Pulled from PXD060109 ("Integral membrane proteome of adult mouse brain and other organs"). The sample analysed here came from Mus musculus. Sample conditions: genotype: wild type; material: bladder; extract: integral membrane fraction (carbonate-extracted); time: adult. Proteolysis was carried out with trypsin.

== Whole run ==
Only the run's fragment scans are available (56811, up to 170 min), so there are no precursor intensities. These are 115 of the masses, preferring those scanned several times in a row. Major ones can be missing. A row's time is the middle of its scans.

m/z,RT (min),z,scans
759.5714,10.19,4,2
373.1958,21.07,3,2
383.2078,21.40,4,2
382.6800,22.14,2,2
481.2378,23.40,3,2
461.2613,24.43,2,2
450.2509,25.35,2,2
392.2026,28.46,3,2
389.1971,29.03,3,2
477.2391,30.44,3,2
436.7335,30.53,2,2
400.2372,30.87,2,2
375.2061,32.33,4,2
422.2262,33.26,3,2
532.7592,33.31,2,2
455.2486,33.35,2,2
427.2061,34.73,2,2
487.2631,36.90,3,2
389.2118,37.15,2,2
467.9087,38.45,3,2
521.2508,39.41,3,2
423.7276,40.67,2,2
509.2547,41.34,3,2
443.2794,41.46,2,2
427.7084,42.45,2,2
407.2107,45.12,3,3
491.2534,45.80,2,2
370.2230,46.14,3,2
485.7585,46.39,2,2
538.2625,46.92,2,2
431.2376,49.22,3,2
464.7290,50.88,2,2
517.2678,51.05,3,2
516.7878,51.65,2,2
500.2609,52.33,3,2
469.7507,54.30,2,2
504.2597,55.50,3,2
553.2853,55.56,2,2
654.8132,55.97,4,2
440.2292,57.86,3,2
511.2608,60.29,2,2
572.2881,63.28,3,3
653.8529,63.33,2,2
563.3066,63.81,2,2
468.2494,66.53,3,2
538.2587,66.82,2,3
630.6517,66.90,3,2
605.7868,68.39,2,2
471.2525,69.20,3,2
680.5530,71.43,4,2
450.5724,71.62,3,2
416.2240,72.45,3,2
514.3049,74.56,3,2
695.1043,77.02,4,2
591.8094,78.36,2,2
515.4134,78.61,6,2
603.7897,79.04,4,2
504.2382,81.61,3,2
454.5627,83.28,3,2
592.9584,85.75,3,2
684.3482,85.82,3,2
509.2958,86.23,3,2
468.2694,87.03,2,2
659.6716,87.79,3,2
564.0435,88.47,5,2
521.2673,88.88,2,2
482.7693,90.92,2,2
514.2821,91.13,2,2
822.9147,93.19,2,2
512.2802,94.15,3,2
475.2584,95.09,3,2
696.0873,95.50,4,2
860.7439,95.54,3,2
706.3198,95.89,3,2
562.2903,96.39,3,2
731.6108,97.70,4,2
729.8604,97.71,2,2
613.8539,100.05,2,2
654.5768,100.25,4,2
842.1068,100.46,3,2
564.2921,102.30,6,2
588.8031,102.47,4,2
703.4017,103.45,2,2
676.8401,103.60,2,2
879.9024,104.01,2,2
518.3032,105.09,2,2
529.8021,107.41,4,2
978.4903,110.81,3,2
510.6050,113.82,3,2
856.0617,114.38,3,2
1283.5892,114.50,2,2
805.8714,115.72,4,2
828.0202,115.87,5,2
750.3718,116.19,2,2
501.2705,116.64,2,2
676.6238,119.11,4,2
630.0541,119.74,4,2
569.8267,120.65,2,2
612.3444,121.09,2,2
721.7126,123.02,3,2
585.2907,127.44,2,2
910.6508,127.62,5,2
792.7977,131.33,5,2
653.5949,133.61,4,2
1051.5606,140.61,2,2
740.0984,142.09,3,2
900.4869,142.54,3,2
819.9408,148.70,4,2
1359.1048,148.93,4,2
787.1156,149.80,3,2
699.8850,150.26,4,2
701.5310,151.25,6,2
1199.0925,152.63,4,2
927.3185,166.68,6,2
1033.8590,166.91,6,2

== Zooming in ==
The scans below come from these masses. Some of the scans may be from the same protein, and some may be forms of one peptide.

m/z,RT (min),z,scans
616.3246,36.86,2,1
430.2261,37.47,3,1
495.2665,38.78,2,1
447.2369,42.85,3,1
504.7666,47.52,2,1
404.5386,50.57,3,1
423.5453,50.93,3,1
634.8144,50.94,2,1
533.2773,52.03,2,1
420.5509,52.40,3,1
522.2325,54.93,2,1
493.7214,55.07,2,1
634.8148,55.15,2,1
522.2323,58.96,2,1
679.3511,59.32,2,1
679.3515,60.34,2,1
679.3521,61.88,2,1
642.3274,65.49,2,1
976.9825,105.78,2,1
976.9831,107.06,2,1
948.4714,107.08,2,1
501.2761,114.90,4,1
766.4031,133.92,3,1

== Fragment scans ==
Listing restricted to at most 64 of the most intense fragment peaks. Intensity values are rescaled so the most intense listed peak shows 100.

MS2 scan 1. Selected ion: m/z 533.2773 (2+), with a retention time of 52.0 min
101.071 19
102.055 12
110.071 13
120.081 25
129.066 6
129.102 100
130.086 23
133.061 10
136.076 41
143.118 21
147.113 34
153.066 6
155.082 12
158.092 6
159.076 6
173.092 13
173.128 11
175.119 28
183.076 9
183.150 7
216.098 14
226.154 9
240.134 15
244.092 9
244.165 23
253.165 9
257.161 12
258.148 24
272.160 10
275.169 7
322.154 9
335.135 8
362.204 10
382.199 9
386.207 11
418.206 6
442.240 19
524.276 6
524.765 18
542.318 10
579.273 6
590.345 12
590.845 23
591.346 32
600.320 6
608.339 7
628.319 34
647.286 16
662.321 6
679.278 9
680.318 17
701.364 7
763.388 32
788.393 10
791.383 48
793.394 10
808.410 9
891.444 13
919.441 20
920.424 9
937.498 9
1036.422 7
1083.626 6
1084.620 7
Peptide: IRD[Carbamidomethyl]WYQK
Certainty: very weak
Competing matches: none
Protein: Keratin, type I cytoskeletal 19 (Krt19, P19001) (or a close relative), if the peptide is right
Peak identities: y1-H2O 129.102, b5 791.383, imm. Y 136.076, b4 628.319, y1 147.113, a5 763.388, y2-NH3 258.148, y1-NH3 130.086, b6 919.441, imm. Q 101.071, b3 442.240, precursor-NH3++ 524.765, a6 891.444, y2-H2O 257.161, b2-NH3 253.165, y2 275.169, precursor-H2O++ 524.276, a4 600.320

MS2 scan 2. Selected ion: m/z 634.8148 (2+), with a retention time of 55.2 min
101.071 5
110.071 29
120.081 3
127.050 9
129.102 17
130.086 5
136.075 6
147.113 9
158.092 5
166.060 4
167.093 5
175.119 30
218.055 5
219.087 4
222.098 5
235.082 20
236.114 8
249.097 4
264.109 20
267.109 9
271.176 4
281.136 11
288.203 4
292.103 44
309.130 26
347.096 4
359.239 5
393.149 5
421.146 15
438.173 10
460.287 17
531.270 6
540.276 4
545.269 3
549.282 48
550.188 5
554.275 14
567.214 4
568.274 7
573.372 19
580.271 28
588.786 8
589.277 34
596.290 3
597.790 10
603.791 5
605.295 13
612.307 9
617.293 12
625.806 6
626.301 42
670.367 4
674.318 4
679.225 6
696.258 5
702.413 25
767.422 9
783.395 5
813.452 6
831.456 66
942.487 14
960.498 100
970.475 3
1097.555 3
Peptide: [Carbamidomethyl]-NHEEEITALR
Certainty: strong
Competing matches: none
Protein: Keratin, type I cytoskeletal 19 (Krt19, P19001) (or a close relative)
Peak identities: y8 960.498, y7 831.456, y9++ 549.282, b2-NH3 292.103, precursor-NH3++ 626.301, y1 175.119, imm. H 110.071, b2 309.130, y6 702.413, y5 573.372, y4 460.287, b3-NH3 421.146, y8-H2O 942.487, a2 281.136, b3 438.173, int HE 267.109, precursor-H2O++ 625.806, b5-NH3 679.225, y7-H2O 813.452, b4-NH3 550.188, y3 359.239, y1-NH3 158.092, b5 696.258, y2 288.203, y2-NH3 271.176, b4 567.214, y9-H2O++ 540.276, int HE-H2O 249.097, y9 1097.555

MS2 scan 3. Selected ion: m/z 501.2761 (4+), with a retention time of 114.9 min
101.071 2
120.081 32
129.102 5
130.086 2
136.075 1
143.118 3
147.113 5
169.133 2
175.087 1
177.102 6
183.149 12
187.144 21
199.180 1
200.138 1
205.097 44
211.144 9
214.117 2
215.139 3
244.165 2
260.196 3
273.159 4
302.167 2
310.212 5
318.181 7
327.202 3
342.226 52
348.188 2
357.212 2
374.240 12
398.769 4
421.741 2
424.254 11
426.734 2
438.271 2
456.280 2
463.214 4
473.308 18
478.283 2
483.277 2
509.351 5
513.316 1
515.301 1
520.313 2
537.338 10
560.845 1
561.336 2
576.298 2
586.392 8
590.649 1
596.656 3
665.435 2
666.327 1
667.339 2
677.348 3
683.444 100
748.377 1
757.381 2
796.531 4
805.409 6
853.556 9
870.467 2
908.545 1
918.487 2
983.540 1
Peptide: TIEDLRDKILGATIDNSK
Certainty: strong
Competing matches: none
Protein: Keratin, type I cytoskeletal 19 (Krt19, P19001) (or a close relative)
Peak identities: a2 187.144, y8 805.409, y1-H2O 129.102, y1 147.113, y4 463.214, y16+++ 596.656, y6 677.348, b2 215.139, y5 576.298, y3 348.188, y1-NH3 130.086, y9 918.487, y7 748.377, y14+++ 515.301
Probable second peptide in the scan: FGLPIVNLK [z=2] - b2 205.097, y2 260.196, b3 318.181, y3 374.240, y4 473.308, y5 586.392, y6 683.444, y7 796.531

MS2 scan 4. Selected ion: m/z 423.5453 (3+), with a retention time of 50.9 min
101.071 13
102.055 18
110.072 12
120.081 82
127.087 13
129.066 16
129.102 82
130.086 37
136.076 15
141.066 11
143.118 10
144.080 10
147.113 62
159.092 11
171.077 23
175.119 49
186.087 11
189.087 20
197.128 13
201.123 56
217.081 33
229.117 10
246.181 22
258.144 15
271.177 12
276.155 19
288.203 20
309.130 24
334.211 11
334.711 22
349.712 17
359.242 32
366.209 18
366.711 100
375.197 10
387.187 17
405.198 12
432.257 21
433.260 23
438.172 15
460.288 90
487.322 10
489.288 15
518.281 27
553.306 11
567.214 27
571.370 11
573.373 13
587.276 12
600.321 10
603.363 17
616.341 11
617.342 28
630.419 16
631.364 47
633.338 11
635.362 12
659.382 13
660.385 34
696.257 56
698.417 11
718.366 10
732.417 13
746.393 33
Same neutral mass as scan 2, at another charge, but 4 min earlier. A modification may sit on another residue here, which would move the fragments between the two sites. The peaks in common include scan 2's b3, b4, b5, y1, y2, y3, y4 and y5.
Peptide: NH[Carbamidomethyl]EEEITALR
Certainty: weak
Competing matches: [Carbamidomethyl]-NHEEEITALR (very weak)
The fragments leave the site open.
Protein: Keratin, type I cytoskeletal 19 (Krt19, P19001) (or a close relative), if the peptide is right
Peak identities (first sequence): y4 460.288, b5 696.257, y1 175.119, y3 359.242, b4 567.214, b2 309.130, y2 288.203, imm. E 102.055, b3 438.172, y5 573.373, imm. H 110.072, y2-NH3 271.177

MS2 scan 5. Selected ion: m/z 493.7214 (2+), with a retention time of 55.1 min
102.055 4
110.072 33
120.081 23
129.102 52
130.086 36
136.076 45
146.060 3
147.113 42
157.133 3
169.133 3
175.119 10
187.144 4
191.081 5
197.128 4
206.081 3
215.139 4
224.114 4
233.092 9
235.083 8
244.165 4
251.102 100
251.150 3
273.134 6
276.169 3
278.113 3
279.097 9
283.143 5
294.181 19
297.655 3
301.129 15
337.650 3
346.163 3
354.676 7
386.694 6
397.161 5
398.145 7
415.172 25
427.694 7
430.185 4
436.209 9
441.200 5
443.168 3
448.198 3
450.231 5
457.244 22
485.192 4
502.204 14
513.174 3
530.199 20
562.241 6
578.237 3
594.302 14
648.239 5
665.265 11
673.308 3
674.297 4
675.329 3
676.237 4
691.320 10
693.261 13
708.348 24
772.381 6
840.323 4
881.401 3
Peptide: DYNHYFK
Certainty: very strong
Competing matches: none
Protein: Keratin, type I cytoskeletal 19 (Krt19, P19001) (or a close relative)
Peak identities: a2 251.102, y1-H2O 129.102, imm. Y 136.076, y1 147.113, y1-NH3 130.086, imm. H 110.072, int YNH 415.172, y5 708.348, imm. F 120.081, y3 457.244, b4 530.199, y2 294.181, int HY 301.129, a4 502.204, y4 594.302, b5 693.261, a5 665.265, y5-NH3 691.320, y6++ 436.209, b2 279.097, y6-NH3++ 427.694, y5++ 354.676, int NHYF 562.241, int HY-CO 273.134, b6 840.323, b5-NH3 676.237, int HYF 448.198, y2-H2O 276.169, int YN 278.113, y4++ 297.655, int YNHY 578.237, b4-NH3 513.174, y5-NH3++ 346.163

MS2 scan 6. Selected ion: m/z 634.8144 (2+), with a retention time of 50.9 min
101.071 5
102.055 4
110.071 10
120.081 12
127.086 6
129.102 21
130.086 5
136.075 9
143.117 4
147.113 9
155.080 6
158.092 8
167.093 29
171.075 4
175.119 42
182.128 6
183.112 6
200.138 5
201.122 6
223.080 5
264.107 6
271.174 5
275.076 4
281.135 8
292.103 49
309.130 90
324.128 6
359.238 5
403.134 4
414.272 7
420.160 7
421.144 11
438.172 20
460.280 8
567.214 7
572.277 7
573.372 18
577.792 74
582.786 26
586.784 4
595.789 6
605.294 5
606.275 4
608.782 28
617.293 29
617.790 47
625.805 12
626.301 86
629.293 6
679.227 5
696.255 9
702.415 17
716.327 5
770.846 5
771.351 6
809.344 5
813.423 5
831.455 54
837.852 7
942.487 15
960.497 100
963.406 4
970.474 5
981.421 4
Same precursor as scan 2, but 4 min earlier. A modification may sit on another residue here, which would move the fragments between the two sites. The peaks in common include that scan's b5, y1, y3, y4, y5, y6, y7 and y8.
Peptide: NH[Carbamidomethyl]EEEITALR
Certainty: moderate
Competing matches: none
Protein: Keratin, type I cytoskeletal 19 (Krt19, P19001) (or a close relative), if the peptide is right
Peak identities: y8 960.497, b2 309.130, precursor-NH3++ 626.301, y9++ 577.792, y7 831.455, b2-NH3 292.103, y1 175.119, b3 438.172, y5 573.372, y6 702.415, y8-H2O 942.487, precursor-H2O++ 625.805, b3-NH3 421.144, imm. H 110.071, b5 696.255, a2 281.135, y1-NH3 158.092, y4 460.280, b4 567.214, b3-H2O 420.160, int H[Carbamidomethyl]E 324.128, b6 809.344, y3 359.238, y2-NH3 271.174, b5-NH3 679.227, b8 981.421, b8-H2O 963.406, imm. E 102.055

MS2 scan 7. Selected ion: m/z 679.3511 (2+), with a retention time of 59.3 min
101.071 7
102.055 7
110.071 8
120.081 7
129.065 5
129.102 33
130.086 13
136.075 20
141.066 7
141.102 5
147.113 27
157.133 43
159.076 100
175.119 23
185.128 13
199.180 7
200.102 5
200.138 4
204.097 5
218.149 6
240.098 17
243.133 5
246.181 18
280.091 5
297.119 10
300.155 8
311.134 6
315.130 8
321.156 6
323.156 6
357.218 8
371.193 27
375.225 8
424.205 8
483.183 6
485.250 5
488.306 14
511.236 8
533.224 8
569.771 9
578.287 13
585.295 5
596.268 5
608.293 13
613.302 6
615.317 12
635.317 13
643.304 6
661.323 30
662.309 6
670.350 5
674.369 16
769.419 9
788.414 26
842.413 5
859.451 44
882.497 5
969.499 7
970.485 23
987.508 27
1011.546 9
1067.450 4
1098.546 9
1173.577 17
Peptide: ALE[Carbamidomethyl]QANGELEVK
Certainty: strong
Competing matches: [Carbamidomethyl]-ALEQANGELEVK (very weak)
The fragments leave the site open.
Protein: Keratin, type I cytoskeletal 19 (Krt19, P19001) (or a close relative)
Peak identities (first sequence): y8 859.451, a2 157.133, y1-H2O 129.102, y1 147.113, b3 371.193, y9 987.508, y7 788.414, y9-NH3 970.485, y2 246.181, y10 1173.577, y6 674.369, y4 488.306, b2 185.128, y10-H2O++ 578.287, y11-NH3++ 635.317, y1-NH3 130.086, int E[Carbamidomethyl]Q-H2O 297.119, y3 375.225, int E[Carbamidomethyl]Q 315.130, int LE[Carbamidomethyl] 300.155, imm. Q 101.071, y9-H2O 969.499, imm. E 102.055, precursor-H2O++ 670.350, int QA 200.102, int EL 243.133, y9-H2O++ 485.250

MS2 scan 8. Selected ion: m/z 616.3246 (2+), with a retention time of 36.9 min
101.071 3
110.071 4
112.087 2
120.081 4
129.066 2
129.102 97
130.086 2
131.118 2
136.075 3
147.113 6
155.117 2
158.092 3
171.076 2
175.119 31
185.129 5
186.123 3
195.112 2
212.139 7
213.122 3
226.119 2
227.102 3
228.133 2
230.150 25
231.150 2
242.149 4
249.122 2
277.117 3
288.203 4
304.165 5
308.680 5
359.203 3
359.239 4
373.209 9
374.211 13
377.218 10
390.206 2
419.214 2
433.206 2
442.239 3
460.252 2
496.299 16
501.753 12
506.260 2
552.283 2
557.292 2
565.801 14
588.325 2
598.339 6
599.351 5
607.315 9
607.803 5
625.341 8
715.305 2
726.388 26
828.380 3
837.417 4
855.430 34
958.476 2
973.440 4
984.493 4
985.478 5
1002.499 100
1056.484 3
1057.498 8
Peptide: TKFETEHALR
Certainty: very strong
Competing matches: none
Protein: Keratin, type I cytoskeletal 19 (Krt19, P19001) (or a close relative)
Peak identities: y8 1002.499, y7 855.430, y1 175.119, y6 726.388, b2 230.150, y4 496.299, y9++ 565.801, y8++ 501.753, b3 377.218, y5 625.341, b2-H2O 212.139, y8-NH3 985.478, int AL 185.129, imm. F 120.081, imm. H 110.071, y3 359.239, y7-H2O 837.417, y2 288.203, y8-H2O 984.493, y1-NH3 158.092, int FE 277.117, b2-NH3 213.122, y9-NH3++ 557.292, b4 506.260, imm. R-NH3 112.087, int FE-CO 249.122, y7-H2O++ 419.214

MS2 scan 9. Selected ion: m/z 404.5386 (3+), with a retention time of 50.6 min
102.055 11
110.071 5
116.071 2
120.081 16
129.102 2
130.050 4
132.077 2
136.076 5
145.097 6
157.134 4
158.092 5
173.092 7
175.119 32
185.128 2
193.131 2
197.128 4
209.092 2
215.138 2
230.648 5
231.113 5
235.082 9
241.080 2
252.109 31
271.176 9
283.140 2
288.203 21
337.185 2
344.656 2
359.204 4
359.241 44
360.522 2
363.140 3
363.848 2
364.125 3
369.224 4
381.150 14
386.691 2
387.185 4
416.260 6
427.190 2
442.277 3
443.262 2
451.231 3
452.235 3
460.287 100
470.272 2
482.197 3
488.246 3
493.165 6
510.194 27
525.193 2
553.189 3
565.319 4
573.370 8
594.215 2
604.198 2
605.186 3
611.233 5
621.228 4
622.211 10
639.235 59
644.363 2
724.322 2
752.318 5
Compared with scan 2, the neutral mass is about 57.02 Da lighter. The peaks in common include scan 2's y1, y2, y3, y4 and y5. Shifted by that mass: that scan's b2 to 252.109, b3 to 381.150, b4 to 510.194, b5 to 639.235.
Peptide: NHEEEITALR
Certainty: very strong
Competing matches: none
Protein: Keratin, type I cytoskeletal 19 (Krt19, P19001) (or a close relative)
Peak identities: y4 460.287, b5 639.235, y3 359.241, y1 175.119, b2 252.109, b4 510.194, y2 288.203, b3 381.150, imm. E 102.055, b5-NH3 622.211, y2-NH3 271.176, b2-NH3 235.082, y5 573.370, int TA 173.092, b4-NH3 493.165, int TA-CO 145.097, y1-NH3 158.092, y4++ 230.648, b6 752.318, imm. H 110.071, int AL-CO 157.134, b5-H2O 621.228, int IT-H2O 197.128, y4-H2O 442.277, a4 482.197, b3-H2O 363.140, b3-NH3 364.125, int HEEE 525.193, y4-NH3 443.262, int AL 185.128, int IT 215.138, a6 724.322, b7++ 427.190

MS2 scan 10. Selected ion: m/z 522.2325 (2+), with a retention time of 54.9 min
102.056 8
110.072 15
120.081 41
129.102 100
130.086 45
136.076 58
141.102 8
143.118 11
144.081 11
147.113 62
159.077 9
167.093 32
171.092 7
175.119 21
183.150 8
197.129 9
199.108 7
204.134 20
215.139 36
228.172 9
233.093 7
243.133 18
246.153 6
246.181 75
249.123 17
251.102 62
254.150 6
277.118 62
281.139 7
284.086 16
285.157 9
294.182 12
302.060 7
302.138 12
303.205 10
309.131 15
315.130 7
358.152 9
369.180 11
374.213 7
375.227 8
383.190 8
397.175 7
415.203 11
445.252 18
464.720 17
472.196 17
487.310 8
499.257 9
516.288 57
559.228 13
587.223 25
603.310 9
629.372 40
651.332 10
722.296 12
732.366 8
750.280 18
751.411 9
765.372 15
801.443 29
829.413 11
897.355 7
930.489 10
Compared with scan 5, this peptide measures about 57.02 Da heavier. The peaks in common include that scan's y1 and y2. Moved by the same mass: scan 5's b4 to 587.223, b5 to 750.280, b6 to 897.355, y4 to 651.332, y5 to 765.372.
Peptide: DYNH[Carbamidomethyl]YFK
Certainty: strong
Competing matches: none
Protein: Keratin, type I cytoskeletal 19 (Krt19, P19001) (or a close relative)
Peak identities: y1-H2O 129.102, y1 147.113, a2 251.102, imm. Y 136.076, y1-NH3 130.086, imm. F 120.081, b4 587.223, b5 750.280, y6++ 464.720, int YNH[Carbamidomethyl] 472.196, imm. H 110.072, y5 765.372, a4 559.228, a5 722.296, y2 294.182, y4 651.332, y5++ 383.190, b6 897.355

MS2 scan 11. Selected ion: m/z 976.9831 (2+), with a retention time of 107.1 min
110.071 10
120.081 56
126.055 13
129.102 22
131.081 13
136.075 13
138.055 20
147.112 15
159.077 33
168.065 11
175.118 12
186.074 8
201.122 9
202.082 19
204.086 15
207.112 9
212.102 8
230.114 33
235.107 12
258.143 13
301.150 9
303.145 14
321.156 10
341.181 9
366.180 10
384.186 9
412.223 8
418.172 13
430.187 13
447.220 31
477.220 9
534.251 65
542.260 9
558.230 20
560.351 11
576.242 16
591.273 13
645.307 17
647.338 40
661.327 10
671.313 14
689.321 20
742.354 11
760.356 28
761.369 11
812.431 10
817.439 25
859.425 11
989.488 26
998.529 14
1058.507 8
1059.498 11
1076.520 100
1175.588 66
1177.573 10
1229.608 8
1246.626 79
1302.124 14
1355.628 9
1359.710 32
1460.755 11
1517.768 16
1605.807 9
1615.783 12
Peptide: GGSFSGTLAVSD[Carbamidomethyl]GLLSGNEK
Certainty: moderate
Competing matches: none
Protein: Keratin, type I cytoskeletal 19 (Krt19, P19001) (or a close relative), if the peptide is right
Peak identities: y10 1076.520, y12 1246.626, y11 1175.588, y5 534.251, imm. F 120.081, y6 647.338, int GT 159.077, y13 1359.710, y4 447.220, b9-H2O 760.356, y9 989.488, y8 817.439, y1-H2O 129.102, b8-H2O 689.321, b3 202.082, b7-H2O 576.242, y15 1517.768, y1 147.112, b5-H2O 418.172, y2-H2O 258.143, int GT-CO 131.081, int SF 235.107, y14 1460.755, y10-NH3 1059.498, b10-H2O 859.425, int SF-CO 207.112, int LS 201.122, y12-NH3 1229.608, y10-H2O 1058.507

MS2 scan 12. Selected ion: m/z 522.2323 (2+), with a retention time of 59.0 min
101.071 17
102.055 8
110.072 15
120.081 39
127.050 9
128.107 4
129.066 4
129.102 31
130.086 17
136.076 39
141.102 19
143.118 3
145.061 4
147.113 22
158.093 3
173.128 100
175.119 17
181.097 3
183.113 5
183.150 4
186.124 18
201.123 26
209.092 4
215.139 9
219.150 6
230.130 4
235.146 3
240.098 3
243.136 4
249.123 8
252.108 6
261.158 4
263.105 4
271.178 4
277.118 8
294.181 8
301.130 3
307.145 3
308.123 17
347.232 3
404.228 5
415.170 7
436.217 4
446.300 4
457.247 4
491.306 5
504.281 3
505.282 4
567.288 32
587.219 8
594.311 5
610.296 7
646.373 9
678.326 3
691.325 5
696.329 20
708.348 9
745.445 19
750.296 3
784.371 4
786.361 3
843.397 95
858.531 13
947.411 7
Peptide: D[Carbamidomethyl]YNHYFK
Certainty: weak
Competing matches: [Carbamidomethyl]-DYNHYFK (very weak)
The fragments leave the site open.
Protein: Keratin, type I cytoskeletal 19 (Krt19, P19001) (or a close relative), if the peptide is right
Peak identities (first sequence): imm. F 120.081, imm. Y 136.076, y1-H2O 129.102, y1 147.113, y1-NH3 130.086, a2 308.123, imm. H 110.072, y5 708.348, y2 294.181, b4 587.219, y4 594.311, y5-NH3 691.325, a1 145.061, y6++ 436.217, y3 457.247, b5 750.296

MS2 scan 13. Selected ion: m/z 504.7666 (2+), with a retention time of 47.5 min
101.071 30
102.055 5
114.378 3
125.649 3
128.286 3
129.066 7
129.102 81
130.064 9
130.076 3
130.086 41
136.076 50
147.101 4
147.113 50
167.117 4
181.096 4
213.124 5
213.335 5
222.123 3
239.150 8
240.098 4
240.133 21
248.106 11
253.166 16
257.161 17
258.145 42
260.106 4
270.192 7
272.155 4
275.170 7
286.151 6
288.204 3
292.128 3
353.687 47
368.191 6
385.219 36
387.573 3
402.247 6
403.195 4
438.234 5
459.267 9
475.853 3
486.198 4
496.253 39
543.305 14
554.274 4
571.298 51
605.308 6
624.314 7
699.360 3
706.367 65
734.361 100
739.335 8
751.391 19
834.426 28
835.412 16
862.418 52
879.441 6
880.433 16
Peptide: IRDWYQK
Certainty: very strong
Competing matches: none
Protein: Keratin, type I cytoskeletal 19 (Krt19, P19001) (or a close relative)
Peak identities: b5 734.361, y1-H2O 129.102, a5 706.367, b6 862.418, b4 571.298, y1 147.113, imm. Y 136.076, y2-NH3 258.145, y1-NH3 130.086, precursor-NH3++ 496.253, b3 385.219, imm. Q 101.071, a6 834.426, y2-H2O 257.161, b2-NH3 253.166, a4 543.305, y5 739.335, y2 275.170, b2 270.192, y4 624.314, b4++ 286.151, b3-NH3 368.191, y3 438.234, b4-NH3 554.274, int YQ 292.128

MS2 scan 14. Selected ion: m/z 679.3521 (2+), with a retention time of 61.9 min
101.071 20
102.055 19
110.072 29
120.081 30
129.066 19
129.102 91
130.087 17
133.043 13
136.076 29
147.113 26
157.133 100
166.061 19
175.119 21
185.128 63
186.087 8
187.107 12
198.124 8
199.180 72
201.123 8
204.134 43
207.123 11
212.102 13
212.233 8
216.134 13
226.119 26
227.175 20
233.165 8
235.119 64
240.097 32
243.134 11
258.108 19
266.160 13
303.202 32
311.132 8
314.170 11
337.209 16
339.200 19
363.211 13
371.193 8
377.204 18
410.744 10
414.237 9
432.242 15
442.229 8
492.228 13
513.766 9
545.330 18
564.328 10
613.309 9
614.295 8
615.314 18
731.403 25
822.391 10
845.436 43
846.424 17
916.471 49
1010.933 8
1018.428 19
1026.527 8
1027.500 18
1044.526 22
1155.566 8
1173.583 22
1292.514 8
Peptide: ALEQANGELEVK[Carbamidomethyl]
Certainty: very weak
Competing matches: ALEQANGELE[Carbamidomethyl]VK (very weak)
The fragments leave the site open.
Protein: Keratin, type I cytoskeletal 19 (Krt19, P19001) (or a close relative), if the peptide is right
Peak identities (first sequence): a2 157.133, b2 185.128, y8 916.471, y7 845.436, y1 204.134, y2 303.202, y9 1044.526, y10 1173.583, imm. Q 101.071, imm. E 102.055, y9-NH3 1027.500, y4 545.330, y3 432.242, y1-NH3 187.107, b3 314.170, y9-H2O++ 513.766, y3-H2O 414.237, y10-H2O 1155.566, b4 442.229, y9-H2O 1026.527, int LEQ 371.193

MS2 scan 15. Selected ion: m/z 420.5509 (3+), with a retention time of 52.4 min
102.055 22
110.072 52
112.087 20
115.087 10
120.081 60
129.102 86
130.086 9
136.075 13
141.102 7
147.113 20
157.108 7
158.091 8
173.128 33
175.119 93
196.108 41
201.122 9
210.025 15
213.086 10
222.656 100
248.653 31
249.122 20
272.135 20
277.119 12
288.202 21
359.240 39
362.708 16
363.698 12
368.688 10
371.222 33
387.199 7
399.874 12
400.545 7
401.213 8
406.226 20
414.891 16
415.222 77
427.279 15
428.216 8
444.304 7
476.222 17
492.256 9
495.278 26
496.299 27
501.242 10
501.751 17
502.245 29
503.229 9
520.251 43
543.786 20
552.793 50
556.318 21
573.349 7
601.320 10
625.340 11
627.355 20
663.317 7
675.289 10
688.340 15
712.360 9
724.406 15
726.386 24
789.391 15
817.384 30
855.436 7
Peptide: TK[Formyl]FETEHALR
Certainty: weak
Competing matches: [Formyl]-TKFETEHALR (weak); T[Formyl]KFETEHALR (very weak)
The fragments leave the site open.
Protein: Keratin, type I cytoskeletal 19 (Krt19, P19001) (or a close relative)
Peak identities (first sequence): y1 175.119, imm. F 120.081, imm. H 110.072, y3 359.240, y4++ 248.653, y4 496.299, y6 726.386, imm. E 102.055, y2 288.202, imm. R-NH3 112.087, y8++ 501.751, y6++ 363.698, y5 625.340, y7++ 428.216, y1-NH3 158.091, b3-H2O 387.199, y1-H2O 157.108, y7 855.436

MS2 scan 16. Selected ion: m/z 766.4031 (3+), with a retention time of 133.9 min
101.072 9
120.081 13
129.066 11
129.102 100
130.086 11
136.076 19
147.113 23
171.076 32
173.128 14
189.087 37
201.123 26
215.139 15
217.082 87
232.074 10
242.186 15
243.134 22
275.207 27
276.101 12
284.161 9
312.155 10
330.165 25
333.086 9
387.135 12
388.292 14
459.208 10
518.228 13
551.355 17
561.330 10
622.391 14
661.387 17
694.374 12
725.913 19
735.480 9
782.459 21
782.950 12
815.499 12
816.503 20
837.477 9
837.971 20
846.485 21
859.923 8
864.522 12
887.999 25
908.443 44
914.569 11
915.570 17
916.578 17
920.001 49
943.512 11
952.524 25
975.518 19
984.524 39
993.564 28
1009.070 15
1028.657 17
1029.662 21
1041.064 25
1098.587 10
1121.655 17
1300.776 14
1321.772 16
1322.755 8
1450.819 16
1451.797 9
Peptide: TDLEM[Oxidation]QIESLKEELAYLKK
Certainty: very strong
Competing matches: none
Protein: Keratin, type I cytoskeletal 19 (Krt19, P19001) (or a close relative)
Peak identities: y1-H2O 129.102, b2 217.082, y15++ 920.001, y16++ 984.524, a2 189.087, y8 993.564, y2 275.207, int SL 201.123, b3 330.165, y17++ 1041.064, y16-CH4SO++ 952.524, y15-CH4SO++ 887.999, y1 147.113, int LE 243.134, y13++ 782.459, y14++ 846.485, y14-NH3++ 837.971, y16-H2O++ 975.518, y12++ 725.913, imm. Y 136.076, y11++ 661.387, y9 1121.655, y4 551.355, y12 1450.819, y11 1321.772, int LK 242.186, y17-CH4SO++ 1009.070, int LE-CO 215.139, y3 388.292, y5 622.391, int SL-CO 173.128, int LEM[Oxidation]Q 518.228, int M[Oxidation]Q 276.101, y7 864.522, y17+++ 694.374, y1-NH3 130.086, b4 459.208, y9++ 561.330, b3-H2O 312.155, y18++ 1098.587, y6 735.480, imm. Q 101.072, y14-H2O++ 837.477

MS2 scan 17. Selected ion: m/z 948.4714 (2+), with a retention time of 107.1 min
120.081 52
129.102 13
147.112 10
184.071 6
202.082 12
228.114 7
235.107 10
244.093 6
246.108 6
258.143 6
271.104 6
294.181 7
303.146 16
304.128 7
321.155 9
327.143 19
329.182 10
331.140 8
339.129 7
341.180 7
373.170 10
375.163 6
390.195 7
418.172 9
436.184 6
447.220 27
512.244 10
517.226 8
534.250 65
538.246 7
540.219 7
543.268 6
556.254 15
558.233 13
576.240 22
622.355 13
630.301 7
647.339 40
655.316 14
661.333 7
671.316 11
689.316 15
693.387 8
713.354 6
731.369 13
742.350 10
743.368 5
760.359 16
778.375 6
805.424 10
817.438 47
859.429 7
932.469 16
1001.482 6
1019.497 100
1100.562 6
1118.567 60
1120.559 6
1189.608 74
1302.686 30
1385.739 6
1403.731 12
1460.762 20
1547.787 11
Peptide: GGSFSGTLAVSDGLLSGNEK
Certainty: very strong
Competing matches: none
Protein: Keratin, type I cytoskeletal 19 (Krt19, P19001) (or a close relative)
Peak identities: y10 1019.497, y12 1189.608, y5 534.250, y11 1118.567, imm. F 120.081, y8 817.438, y6 647.339, y13 1302.686, y4 447.220, b7-H2O 576.240, y15 1460.762, y9 932.469, b9-H2O 760.359, b8-H2O 689.316, y1-H2O 129.102, b3 202.082, y14 1403.731, y16 1547.787, y3-NH3 373.170, y1 147.112, int SF 235.107, b5-H2O 418.172, b4-H2O 331.140, y5-NH3 517.226, b10-H2O 859.429, y3 390.195, y6-NH3 630.301, b9 778.375, y2-H2O 258.143, int SGT 246.108, b5 436.184, y14-H2O 1385.739, b3-H2O 184.071, y11-H2O 1100.562, int NE 244.093, y10-H2O 1001.482

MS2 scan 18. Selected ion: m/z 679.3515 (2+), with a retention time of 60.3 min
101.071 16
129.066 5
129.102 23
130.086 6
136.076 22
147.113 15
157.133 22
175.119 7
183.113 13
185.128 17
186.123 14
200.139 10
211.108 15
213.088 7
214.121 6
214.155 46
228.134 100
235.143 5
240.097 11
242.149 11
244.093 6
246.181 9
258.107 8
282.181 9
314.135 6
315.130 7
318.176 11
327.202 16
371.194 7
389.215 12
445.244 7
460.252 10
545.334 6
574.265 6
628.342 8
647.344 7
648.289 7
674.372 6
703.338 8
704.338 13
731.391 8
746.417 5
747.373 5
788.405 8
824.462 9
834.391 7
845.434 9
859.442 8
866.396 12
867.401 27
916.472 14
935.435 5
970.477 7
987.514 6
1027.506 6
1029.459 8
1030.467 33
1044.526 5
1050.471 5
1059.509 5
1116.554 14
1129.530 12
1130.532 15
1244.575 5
The same precursor as scan 7. A modification may sit on another residue here, which would move the fragments between the two sites. Recurring here: scan 7's b2, y1 and y2.
Peptide: ALEQANGELE[Carbamidomethyl]VK
Certainty: moderate
Competing matches: [Carbamidomethyl]-ALEQANGELEVK (very weak); ALEQANGE[Carbamidomethyl]LEVK (very weak)
The fragments leave the site open.
Protein: Keratin, type I cytoskeletal 19 (Krt19, P19001) (or a close relative)
Peak identities (first sequence): y1-H2O 129.102, a2 157.133, b2 185.128, imm. Q 101.071, y1 147.113, y8 916.472, y7 845.434, y2 246.181, y6 731.391, y1-NH3 130.086, y4 545.334, y5 674.372, y9-NH3 1027.506, y9 1044.526

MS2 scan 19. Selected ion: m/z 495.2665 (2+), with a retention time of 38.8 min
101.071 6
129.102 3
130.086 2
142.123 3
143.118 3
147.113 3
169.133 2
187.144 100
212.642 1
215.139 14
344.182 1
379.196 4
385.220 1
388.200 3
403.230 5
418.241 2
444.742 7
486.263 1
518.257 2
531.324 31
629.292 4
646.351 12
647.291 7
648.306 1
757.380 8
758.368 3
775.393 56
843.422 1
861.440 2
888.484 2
Peptide: TIEDLRDK
Certainty: very strong
Competing matches: none
Protein: Keratin, type I cytoskeletal 19 (Krt19, P19001) (or a close relative)
Peak identities: a2 187.144, y6 775.393, y4 531.324, b2 215.139, y5 646.351, y6-H2O 757.380, y7++ 444.742, y6-H2O++ 379.196, y6-NH3 758.368, y1-H2O 129.102, y1 147.113, y6++ 388.200, y7 888.484, y1-NH3 130.086, y3 418.241, b7 843.422, precursor-H2O++ 486.263, int DLR 385.220, b3 344.182

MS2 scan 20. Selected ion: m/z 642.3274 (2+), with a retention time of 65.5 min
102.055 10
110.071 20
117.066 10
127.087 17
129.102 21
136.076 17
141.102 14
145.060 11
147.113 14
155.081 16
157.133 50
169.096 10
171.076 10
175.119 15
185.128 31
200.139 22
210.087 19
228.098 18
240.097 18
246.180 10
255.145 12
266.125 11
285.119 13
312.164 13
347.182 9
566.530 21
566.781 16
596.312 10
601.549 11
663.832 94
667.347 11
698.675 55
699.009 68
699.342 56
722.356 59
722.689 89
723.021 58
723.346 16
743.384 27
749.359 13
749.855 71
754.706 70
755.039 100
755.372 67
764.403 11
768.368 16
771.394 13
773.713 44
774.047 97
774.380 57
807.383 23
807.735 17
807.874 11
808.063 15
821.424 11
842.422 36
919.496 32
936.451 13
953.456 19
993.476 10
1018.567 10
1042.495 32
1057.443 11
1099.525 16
Peptide: ALEQAN[Ammonia-loss]GELEVK
Certainty: very weak
Competing matches: none
Protein: Keratin, type I cytoskeletal 19 (Krt19, P19001) (or a close relative), if the peptide is right
Peak identities: a2 157.133, y8 842.422, b2 185.128, y1-H2O 129.102, y9-NH3 953.456, y10 1099.525, y1 147.113, y7 771.394, y2 246.180, imm. E 102.055

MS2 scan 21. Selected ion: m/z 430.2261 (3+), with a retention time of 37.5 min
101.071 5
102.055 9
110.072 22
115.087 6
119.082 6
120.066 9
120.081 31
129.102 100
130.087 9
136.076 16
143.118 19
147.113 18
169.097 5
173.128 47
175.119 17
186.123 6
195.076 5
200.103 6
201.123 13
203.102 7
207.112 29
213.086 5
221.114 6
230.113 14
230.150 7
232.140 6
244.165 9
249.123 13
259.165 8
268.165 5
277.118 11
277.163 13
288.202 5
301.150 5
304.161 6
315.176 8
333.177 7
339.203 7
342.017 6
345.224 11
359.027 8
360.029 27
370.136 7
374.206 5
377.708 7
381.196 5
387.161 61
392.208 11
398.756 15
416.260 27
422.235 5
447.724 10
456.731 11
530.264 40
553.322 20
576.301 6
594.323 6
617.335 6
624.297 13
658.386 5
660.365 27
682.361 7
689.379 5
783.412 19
Peptide: no reliable match

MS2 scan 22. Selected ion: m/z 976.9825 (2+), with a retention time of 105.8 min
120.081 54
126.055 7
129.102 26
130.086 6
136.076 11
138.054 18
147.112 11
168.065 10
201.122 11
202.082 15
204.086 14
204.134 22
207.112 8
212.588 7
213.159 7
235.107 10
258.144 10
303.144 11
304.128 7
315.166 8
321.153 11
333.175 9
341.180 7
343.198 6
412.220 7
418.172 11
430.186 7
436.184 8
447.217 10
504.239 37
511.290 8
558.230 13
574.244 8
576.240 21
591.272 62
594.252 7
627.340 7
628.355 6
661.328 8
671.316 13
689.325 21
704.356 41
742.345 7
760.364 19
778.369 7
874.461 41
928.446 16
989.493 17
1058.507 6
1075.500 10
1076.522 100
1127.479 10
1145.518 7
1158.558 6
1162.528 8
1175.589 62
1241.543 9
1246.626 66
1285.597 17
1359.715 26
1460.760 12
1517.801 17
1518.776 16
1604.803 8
Compared with scan 17, this peptide measures about 57.02 Da heavier. Recurring here: scan 17's b3, b5, b9 and y1. Shifted by that mass: scan 17's y3 to 447.217, y4 to 504.239, y5 to 591.272, y6 to 704.356, y8 to 874.461.
Peptide: GGSFSGTLAVSDGLLSGNE[Carbamidomethyl]K
Certainty: moderate
Competing matches: none
Protein: Keratin, type I cytoskeletal 19 (Krt19, P19001) (or a close relative), if the peptide is right
Peak identities: y10 1076.522, y12 1246.626, y11 1175.589, y5 591.272, imm. F 120.081, y8 874.461, y6 704.356, y4 504.239, y1-H2O 129.102, y13 1359.715, b7-H2O 576.240, b8-H2O 689.325, b9-H2O 760.364, y9 989.493, b3 202.082, y14 1460.760, y1 147.112, int LS 201.122, b5-H2O 418.172, y3 447.217, int SF 235.107, int AVS 258.144, y2 333.175, b5 436.184, int SF-CO 207.112, y5-NH3 574.244, y2-H2O 315.166, y16 1604.803, b7 594.252, y3-NH3 430.186, b9 778.369, y11-NH3 1158.558, y1-NH3 130.086, int GTLA 343.198, y10-H2O 1058.507

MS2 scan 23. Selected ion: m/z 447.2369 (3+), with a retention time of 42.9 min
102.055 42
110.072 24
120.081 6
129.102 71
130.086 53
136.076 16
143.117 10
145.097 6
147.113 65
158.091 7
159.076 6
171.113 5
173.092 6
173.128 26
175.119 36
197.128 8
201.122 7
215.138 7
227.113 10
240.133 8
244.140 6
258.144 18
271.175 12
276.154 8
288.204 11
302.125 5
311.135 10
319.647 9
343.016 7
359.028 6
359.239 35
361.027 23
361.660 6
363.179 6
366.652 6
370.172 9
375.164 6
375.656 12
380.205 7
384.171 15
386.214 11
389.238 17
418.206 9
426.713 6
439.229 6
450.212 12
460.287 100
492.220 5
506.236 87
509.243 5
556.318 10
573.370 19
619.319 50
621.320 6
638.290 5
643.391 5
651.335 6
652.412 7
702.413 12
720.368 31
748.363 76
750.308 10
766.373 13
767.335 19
Relative to scan 2, this peptide measures about 71.07 Da heavier. Recurring here: scan 2's y1, y2, y3, y4, y5 and y6. Moved by the same mass: scan 2's b2 to 380.205 (b3 here), b3 to 509.243 (b4 here), b4 to 638.290 (b5 here), b5 to 767.335 (b6 here).
Peptide: KNHEEEITALR
Certainty: very strong
Competing matches: none
Protein: Keratin, type I cytoskeletal 19 (Krt19, P19001) (or a close relative)
Peak identities: y4 460.287, imm. E 102.055, y1 175.119, y3 359.239, imm. H 110.072, b6 767.335, y5 573.370, b6++ 384.171, b6-NH3++ 375.656, y6 702.413, y2-NH3 271.175, y2 288.204, b6-NH3 750.308, b5-NH3++ 311.135, b5++ 319.647, b3 380.205, y1-NH3 158.091, b3-NH3 363.179, b6-H2O++ 375.164, b4 509.243, b5 638.290, b4-NH3 492.220
Probable second peptide in the scan: SRFDLEK [z=2] - y1 147.113, b2 244.140, y2 276.154, y3 389.238, b4 506.236, b5 619.319, y5 651.335, b6 748.363

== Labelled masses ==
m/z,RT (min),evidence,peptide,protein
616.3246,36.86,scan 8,TKFETEHALR,Krt19 (or a close relative)
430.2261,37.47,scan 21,unassigned,-
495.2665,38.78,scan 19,TIEDLRDK,Krt19 (or a close relative)
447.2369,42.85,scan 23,KNHEEEITALR,Krt19 (or a close relative)
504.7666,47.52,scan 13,IRDWYQK,Krt19 (or a close relative)
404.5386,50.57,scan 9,NHEEEITALR,Krt19 (or a close relative)
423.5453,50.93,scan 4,NH[Carbamidomethyl]EEEITALR (uncertain),"Krt19 (or a close relative), if the peptide is right"
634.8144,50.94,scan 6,NH[Carbamidomethyl]EEEITALR (uncertain),"Krt19 (or a close relative), if the peptide is right"
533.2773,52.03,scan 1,IRD[Carbamidomethyl]WYQK (only a guess),"Krt19 (or a close relative), if the peptide is right"
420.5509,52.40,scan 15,TK[Formyl]FETEHALR (site uncertain),Krt19 (or a close relative)
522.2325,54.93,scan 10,DYNH[Carbamidomethyl]YFK,Krt19 (or a close relative)
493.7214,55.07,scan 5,DYNHYFK,Krt19 (or a close relative)
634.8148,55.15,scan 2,[Carbamidomethyl]-NHEEEITALR,Krt19 (or a close relative)
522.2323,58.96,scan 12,D[Carbamidomethyl]YNHYFK (only a guess),"Krt19 (or a close relative), if the peptide is right"
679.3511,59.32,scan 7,ALE[Carbamidomethyl]QANGELEVK (site uncertain),Krt19 (or a close relative)
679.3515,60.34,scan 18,ALEQANGELE[Carbamidomethyl]VK (site uncertain),Krt19 (or a close relative)
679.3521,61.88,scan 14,ALEQANGELEVK[Carbamidomethyl] (only a guess),"Krt19 (or a close relative), if the peptide is right"
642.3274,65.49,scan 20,ALEQAN[Ammonia-loss]GELEVK (only a guess),"Krt19 (or a close relative), if the peptide is right"
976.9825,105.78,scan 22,GGSFSGTLAVSDGLLSGNE[Carbamidomethyl]K (uncertain),"Krt19 (or a close relative), if the peptide is right"
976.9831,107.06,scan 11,GGSFSGTLAVSD[Carbamidomethyl]GLLSGNEK (uncertain),"Krt19 (or a close relative), if the peptide is right"
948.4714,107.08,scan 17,GGSFSGTLAVSDGLLSGNEK,Krt19 (or a close relative)
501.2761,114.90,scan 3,TIEDLRDKILGATIDNSK,Krt19 (or a close relative)
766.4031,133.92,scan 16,TDLEM[Oxidation]QIESLKEELAYLKK,Krt19 (or a close relative)

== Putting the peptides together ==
- Scans 2, 3, 5, 7, 8, 9, 10, 13, 15, 16, 17, 18, 19 and 23: 10 peptides of Keratin, type I cytoskeletal 19 (Krt19, P19001). These scans cover residues 65-84, 103-121, 129-153, 170-179 and 201-229 of its 403 residues. 1 of the peptides could also come from a close relative. Scans 1, 4, 6, 11, 12, 14, 20 and 22 may belong here too.